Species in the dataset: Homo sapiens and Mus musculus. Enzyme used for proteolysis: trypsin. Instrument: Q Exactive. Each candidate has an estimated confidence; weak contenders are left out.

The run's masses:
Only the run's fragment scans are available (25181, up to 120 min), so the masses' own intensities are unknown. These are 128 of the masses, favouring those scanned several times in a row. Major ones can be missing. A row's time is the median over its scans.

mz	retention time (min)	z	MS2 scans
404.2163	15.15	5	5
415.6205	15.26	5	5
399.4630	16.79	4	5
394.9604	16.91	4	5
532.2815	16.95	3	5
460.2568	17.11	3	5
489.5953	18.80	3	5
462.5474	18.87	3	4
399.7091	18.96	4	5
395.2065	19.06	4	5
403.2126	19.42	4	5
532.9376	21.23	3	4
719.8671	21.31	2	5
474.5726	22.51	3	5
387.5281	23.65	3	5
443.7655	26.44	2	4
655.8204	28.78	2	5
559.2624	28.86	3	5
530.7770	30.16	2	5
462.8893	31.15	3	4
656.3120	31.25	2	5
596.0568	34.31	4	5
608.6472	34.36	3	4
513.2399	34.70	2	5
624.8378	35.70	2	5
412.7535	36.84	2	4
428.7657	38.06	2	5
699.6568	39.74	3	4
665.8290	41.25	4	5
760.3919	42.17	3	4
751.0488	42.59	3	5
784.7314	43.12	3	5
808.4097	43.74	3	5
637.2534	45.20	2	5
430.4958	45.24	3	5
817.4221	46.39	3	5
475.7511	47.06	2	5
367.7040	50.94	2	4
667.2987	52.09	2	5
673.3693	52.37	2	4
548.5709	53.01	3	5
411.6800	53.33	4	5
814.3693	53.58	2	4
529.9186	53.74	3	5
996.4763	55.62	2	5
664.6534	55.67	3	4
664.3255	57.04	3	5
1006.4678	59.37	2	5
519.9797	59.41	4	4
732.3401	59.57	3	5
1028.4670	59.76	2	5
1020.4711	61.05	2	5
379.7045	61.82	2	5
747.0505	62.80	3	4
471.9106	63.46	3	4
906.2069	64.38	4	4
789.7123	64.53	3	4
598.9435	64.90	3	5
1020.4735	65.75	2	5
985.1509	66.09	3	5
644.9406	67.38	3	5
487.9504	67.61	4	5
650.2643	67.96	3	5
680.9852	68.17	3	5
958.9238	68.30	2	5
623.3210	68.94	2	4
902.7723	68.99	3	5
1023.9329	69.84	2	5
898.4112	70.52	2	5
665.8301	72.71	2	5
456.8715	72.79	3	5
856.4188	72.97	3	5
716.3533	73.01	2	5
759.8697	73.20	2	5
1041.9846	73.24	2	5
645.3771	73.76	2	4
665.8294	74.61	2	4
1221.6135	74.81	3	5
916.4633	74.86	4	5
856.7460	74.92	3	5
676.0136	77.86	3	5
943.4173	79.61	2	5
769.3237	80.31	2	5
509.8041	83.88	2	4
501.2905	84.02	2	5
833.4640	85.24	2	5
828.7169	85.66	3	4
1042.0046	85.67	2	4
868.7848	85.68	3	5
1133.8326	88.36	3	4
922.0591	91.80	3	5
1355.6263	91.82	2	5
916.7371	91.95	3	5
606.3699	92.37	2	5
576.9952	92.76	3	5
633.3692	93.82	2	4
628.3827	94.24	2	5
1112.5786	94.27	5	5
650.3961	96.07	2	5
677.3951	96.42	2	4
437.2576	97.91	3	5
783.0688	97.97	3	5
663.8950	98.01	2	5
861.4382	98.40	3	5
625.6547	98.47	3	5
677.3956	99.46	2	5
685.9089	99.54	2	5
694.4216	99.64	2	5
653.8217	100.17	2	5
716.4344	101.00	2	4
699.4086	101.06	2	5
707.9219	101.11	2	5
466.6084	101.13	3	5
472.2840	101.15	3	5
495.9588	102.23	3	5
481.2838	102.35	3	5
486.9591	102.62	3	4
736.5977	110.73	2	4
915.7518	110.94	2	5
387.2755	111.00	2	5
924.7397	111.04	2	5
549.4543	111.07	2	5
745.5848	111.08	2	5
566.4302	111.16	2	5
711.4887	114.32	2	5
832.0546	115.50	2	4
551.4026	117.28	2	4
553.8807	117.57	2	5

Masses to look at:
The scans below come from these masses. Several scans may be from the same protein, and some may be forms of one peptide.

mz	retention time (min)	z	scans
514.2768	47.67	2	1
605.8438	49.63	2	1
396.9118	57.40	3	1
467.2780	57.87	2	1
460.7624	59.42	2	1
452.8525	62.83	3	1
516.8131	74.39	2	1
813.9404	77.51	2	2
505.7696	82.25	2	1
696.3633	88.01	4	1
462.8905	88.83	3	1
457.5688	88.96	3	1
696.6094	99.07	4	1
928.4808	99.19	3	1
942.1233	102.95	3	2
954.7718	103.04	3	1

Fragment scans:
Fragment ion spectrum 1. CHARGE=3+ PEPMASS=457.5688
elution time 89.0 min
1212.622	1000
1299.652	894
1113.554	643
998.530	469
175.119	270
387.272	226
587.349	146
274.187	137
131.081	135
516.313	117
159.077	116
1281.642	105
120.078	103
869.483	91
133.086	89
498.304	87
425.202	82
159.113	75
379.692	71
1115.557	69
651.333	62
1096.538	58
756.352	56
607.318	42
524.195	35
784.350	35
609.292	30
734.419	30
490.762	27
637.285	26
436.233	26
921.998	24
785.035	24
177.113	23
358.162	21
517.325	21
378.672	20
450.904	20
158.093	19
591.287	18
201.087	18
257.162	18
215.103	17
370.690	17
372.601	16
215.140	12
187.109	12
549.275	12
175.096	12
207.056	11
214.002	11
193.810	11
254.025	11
Ion assignments: y1 (175.12), y2 (274.19), y3 (387.27), y4 (516.31), y5 (587.35), y6 (734.42), y8 (998.53), y9 (1113.55), y10 (1212.62), y11 (1299.65), b2 (159.08), b5 (524.20), b6 (637.29), b7 (784.35), y1-NH3 (158.09), y2-NH3 (257.16), y4-H2O (498.30), y8-H2O^2 (490.76), y9-NH3 (1096.54), y11-H2O (1281.64), a2 (131.08), a7 (756.35), internal SV-CO (159.11), internal SV (187.11), internal AE (201.09), internal VD (215.10)
ID: ASVDELFAEIVR with a sodium ion in place of a proton (+21.982 Da); the site is not settled (probable)

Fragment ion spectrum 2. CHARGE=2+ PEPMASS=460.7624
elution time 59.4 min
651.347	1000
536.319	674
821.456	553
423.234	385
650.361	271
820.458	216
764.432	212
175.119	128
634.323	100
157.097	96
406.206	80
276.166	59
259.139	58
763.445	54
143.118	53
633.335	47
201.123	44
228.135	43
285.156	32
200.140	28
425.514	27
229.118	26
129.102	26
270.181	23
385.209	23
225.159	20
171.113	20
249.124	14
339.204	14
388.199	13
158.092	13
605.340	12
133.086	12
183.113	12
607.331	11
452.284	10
Ion assignments: y1 (175.12), y2 (276.17), y3 (423.23), y4 (536.32), y5 (651.35), y6 (764.43), y7 (821.46), b2 (157.10), b3 (270.18), b4 (385.21), y1-NH3 (158.09), y2-NH3 (259.14), y3-NH3 (406.21), y5-H2O (633.34), y5-NH3 (634.32), a2 (129.10), internal GI-CO (143.12), internal GI (171.11), internal IN(+0.98)-CO (201.12), internal IN(+0.98) (229.12), internal FT (249.12)
ID: VGIN(+0.98)IFTR (secure)

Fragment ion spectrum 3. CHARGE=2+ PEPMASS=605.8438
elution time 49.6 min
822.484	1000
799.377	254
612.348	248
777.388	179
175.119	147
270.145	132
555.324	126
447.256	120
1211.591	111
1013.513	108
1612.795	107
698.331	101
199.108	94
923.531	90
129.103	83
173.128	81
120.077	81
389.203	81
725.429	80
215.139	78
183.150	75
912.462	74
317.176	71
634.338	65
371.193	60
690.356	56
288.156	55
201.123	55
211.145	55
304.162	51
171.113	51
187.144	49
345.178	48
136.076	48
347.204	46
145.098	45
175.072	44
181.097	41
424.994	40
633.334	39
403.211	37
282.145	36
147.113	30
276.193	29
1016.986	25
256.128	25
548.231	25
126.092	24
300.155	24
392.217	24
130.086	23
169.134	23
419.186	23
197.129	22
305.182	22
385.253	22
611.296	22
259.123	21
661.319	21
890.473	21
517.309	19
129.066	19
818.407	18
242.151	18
Ion assignments: y1 (175.12), y5 (555.32), y6 (612.35), y7 (725.43), y8 (822.48), y9 (923.53), b2 (175.07), b3 (288.16), b4 (389.20), b3-H2O (270.15), b4-H2O (371.19), internal PV-CO (169.13), internal LG (171.11), internal SL-CO (173.13), internal TP-H2O (181.10), internal PL-CO (183.15), internal LT-CO (187.14), internal PV (197.13), internal TP (199.11), internal SL (201.12), internal PL (211.15), internal LT (215.14)
ID: SSLTPLGPPVSR (secure)

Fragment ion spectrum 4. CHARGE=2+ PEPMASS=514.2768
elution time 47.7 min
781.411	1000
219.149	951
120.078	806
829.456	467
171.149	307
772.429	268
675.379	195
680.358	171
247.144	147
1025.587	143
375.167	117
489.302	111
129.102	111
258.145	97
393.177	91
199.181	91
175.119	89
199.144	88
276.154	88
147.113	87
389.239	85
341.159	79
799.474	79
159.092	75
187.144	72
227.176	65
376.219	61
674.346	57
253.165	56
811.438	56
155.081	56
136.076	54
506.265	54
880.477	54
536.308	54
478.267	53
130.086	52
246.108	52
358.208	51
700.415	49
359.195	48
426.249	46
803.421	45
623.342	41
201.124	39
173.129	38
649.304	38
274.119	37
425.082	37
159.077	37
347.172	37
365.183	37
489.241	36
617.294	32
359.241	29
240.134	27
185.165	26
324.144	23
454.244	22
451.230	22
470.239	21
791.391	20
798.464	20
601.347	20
Ion assignments: y1 (147.11), y2 (276.15), y3 (389.24), y4 (536.31), y5 (623.34), y6 (680.36), y7 (781.41), y8 (880.48), b2 (247.14), y1-H2O (129.10), y1-NH3 (130.09), y2-H2O (258.15), a2 (219.15), internal TG (159.08), internal VT-CO (173.13), internal VT (201.12), internal TGS (246.11), internal TGSF (393.18), imm F (120.08)
ID: FVTGSFIEK (secure)

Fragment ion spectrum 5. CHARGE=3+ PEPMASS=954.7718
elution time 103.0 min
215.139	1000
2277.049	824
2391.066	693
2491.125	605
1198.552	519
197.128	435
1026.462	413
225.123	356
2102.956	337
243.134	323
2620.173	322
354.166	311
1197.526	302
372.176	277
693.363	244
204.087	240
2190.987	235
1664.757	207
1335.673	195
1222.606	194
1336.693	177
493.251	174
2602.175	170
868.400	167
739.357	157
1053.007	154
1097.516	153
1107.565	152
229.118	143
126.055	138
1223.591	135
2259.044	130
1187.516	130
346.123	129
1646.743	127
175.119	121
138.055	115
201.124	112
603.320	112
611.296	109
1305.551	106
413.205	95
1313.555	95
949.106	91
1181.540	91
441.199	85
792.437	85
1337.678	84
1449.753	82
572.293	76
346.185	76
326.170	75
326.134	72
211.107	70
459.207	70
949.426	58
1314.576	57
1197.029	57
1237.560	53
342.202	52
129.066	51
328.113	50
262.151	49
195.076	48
Ion assignments: y1 (175.12), y5 (611.30), y6 (739.36), y7 (868.40), y9 (1026.46), y10 (1097.52), y11 (1198.55), y19 (2102.96), y21 (2277.05), y23 (2491.13), y24 (2620.17), b2 (243.13), b3 (372.18), b15 (1664.76), y11-NH3 (1181.54), y21-H2O (2259.04), y22-H2O^2 (1187.52), y23-NH3^2 (1237.56), y24-H2O (2602.18), b2-H2O (225.12), b3-H2O (354.17), b12-H2O (1305.55), b15-H2O (1646.74), a2 (215.14), parent-NH3^3 (949.11), internal AG (129.07), internal EV-CO (201.12), internal EV-H2O (211.11), internal EV (229.12), internal IEV (342.20)
ID: EIEVDSSPSVLEILDTAGTEQFASMR with a calcium ion in place of two protons (+37.947 Da); the site is not settled (uncertain)

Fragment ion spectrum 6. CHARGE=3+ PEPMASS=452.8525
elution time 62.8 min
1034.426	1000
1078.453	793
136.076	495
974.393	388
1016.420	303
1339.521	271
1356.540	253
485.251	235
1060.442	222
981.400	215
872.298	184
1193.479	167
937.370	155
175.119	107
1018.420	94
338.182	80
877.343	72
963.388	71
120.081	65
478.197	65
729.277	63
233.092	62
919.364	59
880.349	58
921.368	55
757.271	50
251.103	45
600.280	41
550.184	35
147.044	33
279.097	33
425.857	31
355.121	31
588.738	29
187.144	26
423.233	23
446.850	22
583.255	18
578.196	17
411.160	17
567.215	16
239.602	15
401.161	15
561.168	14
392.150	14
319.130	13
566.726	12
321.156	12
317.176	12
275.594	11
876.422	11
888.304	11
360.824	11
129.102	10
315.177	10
Ion assignments: y1 (175.12), y2 (338.18), y3 (485.25), y4 (600.28), y6 (880.35), y7 (981.40), y8 (1078.45), y9 (1193.48), b2 (279.10), b6 (757.27), b7 (872.30), y2-NH3 (321.16), y4-NH3 (583.26), y7-H2O (963.39), y8-H2O (1060.44), a2 (251.10), a6 (729.28), parent-H2O^3 (446.85), parent (1356.54), imm F (120.08), imm Y (136.08)
ID: YDPTIEDFYR with a calcium ion in place of two protons (+37.947 Da); the site is not settled (probable)

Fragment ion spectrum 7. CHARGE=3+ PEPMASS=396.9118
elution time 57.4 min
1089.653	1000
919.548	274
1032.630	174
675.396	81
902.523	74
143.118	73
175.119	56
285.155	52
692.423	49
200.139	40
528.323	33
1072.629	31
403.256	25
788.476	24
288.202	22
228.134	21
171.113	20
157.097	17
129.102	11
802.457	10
Relative to scan 2, the neutral mass is about 268.20 Da heavier. Shared peaks include scan 2's b2 and y1. Shifted by that mass: that scan's y5 to 919.55 (y7 here), y6 to 1032.63 (y8 here), y7 to 1089.65 (y9 here).
Ion assignments: y1 (175.12), y2 (288.20), y5 (692.42), y6^2 (403.26), y7 (919.55), y8 (1032.63), y9 (1089.65), b2 (157.10), y4-NH3 (528.32), y5-NH3 (675.40), y6-NH3 (788.48), y7-NH3 (902.52), y9-NH3 (1072.63), a2 (129.10), internal GI-CO (143.12), internal GI (171.11), internal IN-CO (200.14), internal IN (228.13), internal GIN (285.16)
ID: VGINIFTRLR (secure)

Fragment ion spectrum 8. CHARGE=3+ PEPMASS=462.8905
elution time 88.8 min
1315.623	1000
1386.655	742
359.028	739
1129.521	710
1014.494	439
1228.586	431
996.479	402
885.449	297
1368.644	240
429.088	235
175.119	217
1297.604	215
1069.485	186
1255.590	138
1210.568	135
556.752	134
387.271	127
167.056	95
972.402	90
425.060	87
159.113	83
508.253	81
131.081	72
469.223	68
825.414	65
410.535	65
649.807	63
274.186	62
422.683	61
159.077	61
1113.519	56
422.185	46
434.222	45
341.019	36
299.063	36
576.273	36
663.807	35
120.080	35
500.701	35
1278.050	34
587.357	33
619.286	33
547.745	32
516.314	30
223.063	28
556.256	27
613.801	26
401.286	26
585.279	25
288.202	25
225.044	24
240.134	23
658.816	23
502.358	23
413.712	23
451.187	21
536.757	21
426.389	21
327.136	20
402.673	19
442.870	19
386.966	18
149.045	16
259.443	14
Against scan 1, the neutral mass is about 15.97 Da heavier. Recurring here: that scan's b2, y1, y2, y3, y4 and y5. Moved by the same mass: that scan's y8 to 1014.49, y9 to 1129.52, y10 to 1228.59, y11 to 1315.62.
Ion assignments: y1 (175.12), y2 (274.19), y3 (387.27), y4 (516.31), y5 (587.36), y8 (1014.49), y9 (1129.52), y10 (1228.59), y11 (1315.62), b2 (159.08), y8-H2O (996.48), y9-H2O^2 (556.26), y9-NH3^2 (556.75), y10-H2O (1210.57), y11-H2O (1297.60), y11-NH3^2 (649.81), b3-H2O (240.13), a2 (131.08), parent (1386.66), imm F (120.08)
ID: ASVDELFAEIVR plus a calcium ion in place of two protons (+37.947 Da), site not determined (probable)

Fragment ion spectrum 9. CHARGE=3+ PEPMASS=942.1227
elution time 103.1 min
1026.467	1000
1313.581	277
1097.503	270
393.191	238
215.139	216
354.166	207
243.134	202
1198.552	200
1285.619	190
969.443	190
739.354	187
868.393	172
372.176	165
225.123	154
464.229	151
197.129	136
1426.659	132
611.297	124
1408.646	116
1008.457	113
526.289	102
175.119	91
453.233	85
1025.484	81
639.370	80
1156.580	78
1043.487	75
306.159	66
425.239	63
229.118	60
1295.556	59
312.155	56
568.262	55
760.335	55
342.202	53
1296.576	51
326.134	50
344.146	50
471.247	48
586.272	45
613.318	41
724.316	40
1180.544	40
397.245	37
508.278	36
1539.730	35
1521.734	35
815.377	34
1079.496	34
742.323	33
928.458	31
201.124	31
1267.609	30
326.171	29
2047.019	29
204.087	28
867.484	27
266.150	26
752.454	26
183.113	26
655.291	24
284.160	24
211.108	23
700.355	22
Ion assignments: y1 (175.12), y2 (306.16), y3 (393.19), y4 (464.23), y5 (611.30), y6 (739.35), y7 (868.39), y8 (969.44), y9 (1026.47), y10 (1097.50), y11 (1198.55), y12 (1313.58), y13 (1426.66), b2 (243.13), b3 (372.18), b4 (471.25), b5 (586.27), b7 (760.34), b10 (1043.49), b11 (1156.58), b12 (1285.62), y9-H2O (1008.46), y10-H2O (1079.50), y11-H2O (1180.54), y13-H2O (1408.65), y14-H2O (1521.73), y19-H2O (2047.02), b2-H2O (225.12), b3-H2O (354.17), b4-H2O (453.23), b5-H2O (568.26), b6-H2O (655.29), b7-H2O (742.32), b10-H2O (1025.48), b12-H2O (1267.61), a2 (215.14), internal EV-CO (201.12), internal EV-H2O (211.11), internal EV (229.12), internal PSV-H2O (266.15), internal PSV (284.16), internal EVD-H2O (326.13), internal IEV (342.20), internal EVD (344.15), internal PSVL (397.25), internal PSVLE (526.29), internal PSVLEI (639.37)
ID: EIEVDSSPSVLEILDTAGTEQFASMR (secure)

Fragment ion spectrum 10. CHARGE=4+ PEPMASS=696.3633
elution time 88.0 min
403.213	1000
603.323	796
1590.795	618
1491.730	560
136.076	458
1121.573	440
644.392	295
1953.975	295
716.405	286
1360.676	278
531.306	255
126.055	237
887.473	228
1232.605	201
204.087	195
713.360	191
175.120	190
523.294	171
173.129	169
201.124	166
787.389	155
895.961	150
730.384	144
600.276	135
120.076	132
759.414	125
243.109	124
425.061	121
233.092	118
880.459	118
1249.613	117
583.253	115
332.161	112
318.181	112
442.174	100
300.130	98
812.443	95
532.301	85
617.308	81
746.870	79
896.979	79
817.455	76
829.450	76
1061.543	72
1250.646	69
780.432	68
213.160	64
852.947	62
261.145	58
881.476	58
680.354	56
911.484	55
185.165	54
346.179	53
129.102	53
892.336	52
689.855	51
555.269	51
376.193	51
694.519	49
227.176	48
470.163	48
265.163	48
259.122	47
Ion assignments: y1 (175.12), y3 (403.21), y4 (531.31), y5 (644.39), y6 (759.41), y7 (887.47), y9 (1121.57), y10 (1249.61), y12 (1491.73), y13 (1590.80), y15^2 (895.96), y16 (1953.98), b3 (300.13), b6 (617.31), b7 (730.38), b8 (829.45), y10-NH3 (1232.61), y11-NH3 (1360.68), y11-H2O^2 (680.35), y13-NH3^2 (787.39), b6-NH3 (600.28), b7-NH3 (713.36), b10-H2O (1061.54), internal SL-CO (173.13), internal LV-CO (185.17), internal SL (201.12), internal LV (213.16), internal IL (227.18), internal NQ (243.11), internal GFI (318.18), imm Y (136.08)
ID: NGQGFILVYSLVNQQSFQDIKPMR (secure)

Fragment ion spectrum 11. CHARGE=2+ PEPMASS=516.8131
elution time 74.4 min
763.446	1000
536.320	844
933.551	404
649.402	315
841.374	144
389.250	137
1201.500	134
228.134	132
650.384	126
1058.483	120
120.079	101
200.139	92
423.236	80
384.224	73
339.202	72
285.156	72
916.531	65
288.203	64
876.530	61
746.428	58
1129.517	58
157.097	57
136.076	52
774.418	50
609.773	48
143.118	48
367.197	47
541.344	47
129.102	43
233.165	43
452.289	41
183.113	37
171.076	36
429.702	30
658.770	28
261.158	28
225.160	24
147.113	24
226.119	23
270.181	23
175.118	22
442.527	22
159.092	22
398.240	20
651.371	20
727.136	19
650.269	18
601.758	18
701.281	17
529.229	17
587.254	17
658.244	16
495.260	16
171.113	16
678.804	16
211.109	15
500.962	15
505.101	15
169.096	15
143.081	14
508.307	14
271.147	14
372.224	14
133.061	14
Relative to scan 7, the neutral mass is about 156.10 Da lighter. Recurring here: that scan's b2. Shifted by that mass: scan 7's y5 to 536.32 (y4 here), y7 to 763.45 (y6 here), y8 to 876.53 (y7 here), y9 to 933.55 (y8 here).
Ion assignments: y2 (288.20), y3 (389.25), y4 (536.32), y5 (649.40), y6 (763.45), y7 (876.53), y8 (933.55), b2 (157.10), b3 (270.18), b4 (384.22), y3-NH3 (372.22), y8-NH3 (916.53), b4-NH3 (367.20), a2 (129.10), internal GI-CO (143.12), internal GI (171.11), internal IN-CO (200.14), internal IN (228.13), internal IF-CO (233.17), internal IF (261.16), internal GIN (285.16), internal GINI (398.24), imm F (120.08)
ID: VGINIFTRL (secure)

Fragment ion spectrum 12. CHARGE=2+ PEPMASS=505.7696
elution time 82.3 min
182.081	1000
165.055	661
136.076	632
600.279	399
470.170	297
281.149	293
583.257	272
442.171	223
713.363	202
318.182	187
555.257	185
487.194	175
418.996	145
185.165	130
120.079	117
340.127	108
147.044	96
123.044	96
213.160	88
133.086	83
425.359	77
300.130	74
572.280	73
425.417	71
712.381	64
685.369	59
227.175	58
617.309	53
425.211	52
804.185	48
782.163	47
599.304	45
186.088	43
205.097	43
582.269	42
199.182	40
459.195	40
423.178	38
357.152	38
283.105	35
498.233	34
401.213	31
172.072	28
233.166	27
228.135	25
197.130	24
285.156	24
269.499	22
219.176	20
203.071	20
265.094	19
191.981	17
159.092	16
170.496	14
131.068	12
Relative to scan 10, this peptide measures about 1771.90 Da lighter. Recurring here: scan 10's b3 and b6. Moved by the same mass: that scan's y16 to 182.08 (y1 here).
Ion assignments: y1 (182.08), y2 (281.15), b2 (172.07), b3 (300.13), b4 (357.15), b6 (617.31), b3-NH3 (283.11), b4-NH3 (340.13), b5-NH3 (487.19), b6-NH3 (600.28), b7-H2O (712.38), b7-NH3 (713.36), internal LV-CO (185.17), internal GQ (186.09), internal IL-CO (199.18), internal GF (205.10), internal LV (213.16), internal IL (227.18), internal GFI (318.18), imm F (120.08), imm Y (136.08)
ID: NGQGFILVY (secure)

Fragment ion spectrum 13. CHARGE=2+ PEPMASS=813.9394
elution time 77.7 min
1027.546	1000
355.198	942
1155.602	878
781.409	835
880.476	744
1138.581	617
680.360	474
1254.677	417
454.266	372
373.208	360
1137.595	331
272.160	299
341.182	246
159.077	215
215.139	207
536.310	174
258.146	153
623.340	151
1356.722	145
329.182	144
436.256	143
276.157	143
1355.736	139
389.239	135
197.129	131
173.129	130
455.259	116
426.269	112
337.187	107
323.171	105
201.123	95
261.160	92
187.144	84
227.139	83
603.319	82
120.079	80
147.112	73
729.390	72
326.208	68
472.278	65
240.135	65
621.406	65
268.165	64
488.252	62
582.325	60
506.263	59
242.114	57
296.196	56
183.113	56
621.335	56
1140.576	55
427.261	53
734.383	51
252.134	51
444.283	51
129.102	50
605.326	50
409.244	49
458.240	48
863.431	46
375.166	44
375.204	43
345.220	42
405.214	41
Compared with scan 4, the neutral mass is about 599.33 Da heavier. The peaks in common include scan 4's y1, y2, y3, y4, y5, y6, y7 and y8.
Ion assignments: y1 (147.11), y2 (276.16), y3 (389.24), y4 (536.31), y5 (623.34), y6 (680.36), y7 (781.41), y8 (880.48), y9 (1027.55), y10 (1155.60), y11 (1254.68), y12 (1355.74), b2 (159.08), b3 (272.16), b4 (373.21), b5 (472.28), y1-H2O (129.10), y2-H2O (258.15), y5-H2O (605.33), y10-H2O (1137.60), y10-NH3 (1138.58), b4-H2O (355.20), b5-H2O (454.27), b6-H2O (582.33), b7-H2O (729.39), a5 (444.28), internal TV-CO (173.13), internal TV-H2O (183.11), internal LT-CO (187.14), internal LT-H2O (197.13), internal TV (201.12), internal LT (215.14), internal FI (261.16), internal TVQ (329.18), internal VQF (375.20), internal FVTG (405.21), imm F (120.08)
ID: SALTVQFVTGSFIEK (secure)

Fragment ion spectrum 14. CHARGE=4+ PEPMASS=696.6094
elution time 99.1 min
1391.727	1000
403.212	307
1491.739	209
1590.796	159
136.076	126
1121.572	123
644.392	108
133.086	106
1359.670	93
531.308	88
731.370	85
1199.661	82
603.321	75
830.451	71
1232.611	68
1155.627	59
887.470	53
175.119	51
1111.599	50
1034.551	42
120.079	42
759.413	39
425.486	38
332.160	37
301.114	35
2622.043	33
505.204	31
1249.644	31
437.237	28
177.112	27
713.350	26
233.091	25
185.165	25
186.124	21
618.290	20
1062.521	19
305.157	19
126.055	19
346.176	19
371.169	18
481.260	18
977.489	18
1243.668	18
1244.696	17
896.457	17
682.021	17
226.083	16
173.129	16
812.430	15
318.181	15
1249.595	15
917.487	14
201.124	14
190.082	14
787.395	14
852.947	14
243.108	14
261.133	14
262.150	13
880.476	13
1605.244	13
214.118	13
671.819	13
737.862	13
Relative to scan 10, the neutral mass is about 0.98 Da heavier. Shared peaks include that scan's y3, y4, y5, y6, y7, y9, y12 and y13. Moved by the same mass: that scan's b3 to 301.11, b6 to 618.29, b7 to 731.37, b8 to 830.45.
Ion assignments: y1 (175.12), y3 (403.21), y4 (531.31), y5 (644.39), y6 (759.41), y7 (887.47), y8 (1034.55), y9 (1121.57), y10 (1249.64), y12 (1491.74), y13 (1590.80), y16^2 (977.49), b3 (301.11), b5 (505.20), b6 (618.29), b7 (731.37), b8 (830.45), y10-NH3 (1232.61), y11-H2O (1359.67), y12-NH3^2 (737.86), y13-NH3^2 (787.40), b7-H2O (713.35), b8-H2O (812.43), b10-H2O (1062.52), internal SL-CO (173.13), internal VN-CO (186.12), internal SL (201.12), internal VN (214.12), internal NQ (243.11), internal GFI (318.18), internal NQQ (371.17), imm F (120.08), imm Y (136.08)
ID: N(+0.98)GQGFILVYSLVNQQSFQDIKPMR (probable)

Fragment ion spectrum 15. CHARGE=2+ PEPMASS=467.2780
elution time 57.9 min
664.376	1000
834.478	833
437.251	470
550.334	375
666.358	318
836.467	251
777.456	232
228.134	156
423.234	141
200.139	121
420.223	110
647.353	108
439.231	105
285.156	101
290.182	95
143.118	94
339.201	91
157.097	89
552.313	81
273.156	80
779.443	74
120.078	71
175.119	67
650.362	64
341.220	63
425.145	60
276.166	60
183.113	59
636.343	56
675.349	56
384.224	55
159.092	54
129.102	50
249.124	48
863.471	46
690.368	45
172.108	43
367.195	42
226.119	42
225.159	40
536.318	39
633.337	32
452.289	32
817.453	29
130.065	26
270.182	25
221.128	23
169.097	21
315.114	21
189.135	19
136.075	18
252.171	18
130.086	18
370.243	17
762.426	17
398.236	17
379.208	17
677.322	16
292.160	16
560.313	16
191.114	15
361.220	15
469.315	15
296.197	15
Relative to scan 2, this peptide measures about 13.03 Da heavier. Recurring here: that scan's b2 and b3. Moved by the same mass: that scan's y5 to 664.38, y6 to 777.46, y7 to 834.48.
Ion assignments: y1 (189.14), y2 (290.18), y3 (437.25), y4 (550.33), y5 (664.38), y6 (777.46), y7 (834.48), b2 (157.10), b3 (270.18), b4 (384.22), y1-NH3 (172.11), y2-NH3 (273.16), y3-NH3 (420.22), y5-NH3 (647.35), y7-NH3 (817.45), b3-H2O (252.17), b4-NH3 (367.20), a2 (129.10), internal IN-CO (200.14), internal FT-CO (221.13), internal IN (228.13), internal FT (249.12), internal GIN (285.16), internal INI (341.22), internal GINI (398.24)
ID: VGINIFTR(+14.02) (probable)

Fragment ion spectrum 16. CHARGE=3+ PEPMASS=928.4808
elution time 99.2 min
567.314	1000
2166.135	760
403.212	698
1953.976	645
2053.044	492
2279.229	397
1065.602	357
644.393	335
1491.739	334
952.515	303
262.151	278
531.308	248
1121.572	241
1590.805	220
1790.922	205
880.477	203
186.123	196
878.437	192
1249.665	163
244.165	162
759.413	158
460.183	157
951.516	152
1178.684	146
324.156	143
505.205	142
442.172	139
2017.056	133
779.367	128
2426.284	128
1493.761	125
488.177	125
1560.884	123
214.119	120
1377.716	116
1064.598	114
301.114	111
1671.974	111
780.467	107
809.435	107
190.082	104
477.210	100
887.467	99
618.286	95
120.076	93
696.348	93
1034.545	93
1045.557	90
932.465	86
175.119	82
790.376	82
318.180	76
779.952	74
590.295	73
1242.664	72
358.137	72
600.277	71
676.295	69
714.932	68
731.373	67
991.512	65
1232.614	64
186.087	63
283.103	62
Same neutral mass as scan 14, at another charge and at about the same time. Recurring here: scan 14's y4, y5, y6, y7, y8, y9, y12 and y13.
Ion assignments: y1 (175.12), y3 (403.21), y4 (531.31), y5 (644.39), y6 (759.41), y7 (887.47), y8 (1034.55), y9 (1121.57), y12 (1491.74), y13 (1590.81), y15 (1790.92), y16 (1953.98), y17 (2053.04), y18 (2166.14), y19 (2279.23), y20 (2426.28), b3 (301.11), b4 (358.14), b5 (505.21), b6 (618.29), b7 (731.37), y10-NH3 (1232.61), b3-H2O (283.10), b5-NH3 (488.18), b6-H2O (600.28), a5 (477.21), a6 (590.30), internal GQ (186.09), internal VN-CO (186.12), internal VN (214.12), internal GFI (318.18)
ID: N(+0.98)GQGFILVYSLVNQQSFQDIKPMR (favoured); else NGQ(+0.98)GFILVYSLVNQQSFQDIKPMR (outside chance)
Positional isomers that this scan does not fully resolve.

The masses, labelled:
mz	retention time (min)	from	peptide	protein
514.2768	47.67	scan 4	FVTGSFIEK	RAP2B
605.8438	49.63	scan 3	SSLTPLGPPVSR	RAB36
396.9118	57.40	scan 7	VGINIFTRLR	AVD of Gallus gallus, a contaminant
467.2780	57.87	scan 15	VGINIFTR(+14.02)	AVD of Gallus gallus, a contaminant
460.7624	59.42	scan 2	VGIN(+0.98)IFTR	AVD of Gallus gallus, a contaminant
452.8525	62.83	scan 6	YDPTIEDFYR with a calcium ion in place of two protons (+37.947 Da) (unlocalised)	RAP2B (or a close relative)
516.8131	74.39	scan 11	VGINIFTRL	AVD of Gallus gallus, a contaminant
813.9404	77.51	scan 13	SALTVQFVTGSFIEK	RAP2B
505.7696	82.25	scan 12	NGQGFILVY	RAP2B (or a close relative)
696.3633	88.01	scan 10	NGQGFILVYSLVNQQSFQDIKPMR	RAP2B (or a close relative)
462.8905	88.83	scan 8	ASVDELFAEIVR plus a calcium ion in place of two protons (+37.947 Da), site not determined	RAP2B
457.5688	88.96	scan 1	ASVDELFAEIVR + a sodium ion in place of a proton (+21.982 Da) (site open)	RAP2B
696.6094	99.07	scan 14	N(+0.98)GQGFILVYSLVNQQSFQDIKPMR	RAP2B (or a close relative)
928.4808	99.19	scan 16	N(+0.98)GQGFILVYSLVNQQSFQDIKPMR (site uncertain)	RAP2B (or a close relative)
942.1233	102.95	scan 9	EIEVDSSPSVLEILDTAGTEQFASMR	RAP2B (or a close relative)
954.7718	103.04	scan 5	EIEVDSSPSVLEILDTAGTEQFASMR with a calcium ion in place of two protons (+37.947 Da) (unlocalised) (only a guess)	RAP2B (or a close relative), if the peptide is right

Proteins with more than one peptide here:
- Scans 1, 4, 6, 8, 9, 10, 12, 13, 14 and 16: 7 peptides of Ras-related protein Rap-2b (RAP2B, P61225). These scans cover residues 17-41, 43-68, 74-97 and 151-162 of its 183 residues. 4 of the peptides could also come from a close relative. Scan 5 may belong here too.
- Scans 2, 7, 11 and 15: 3 peptides of Avidin (AVD, P02701, Gallus gallus), a common contaminant. These scans cover residues 139-148 of its 152 residues.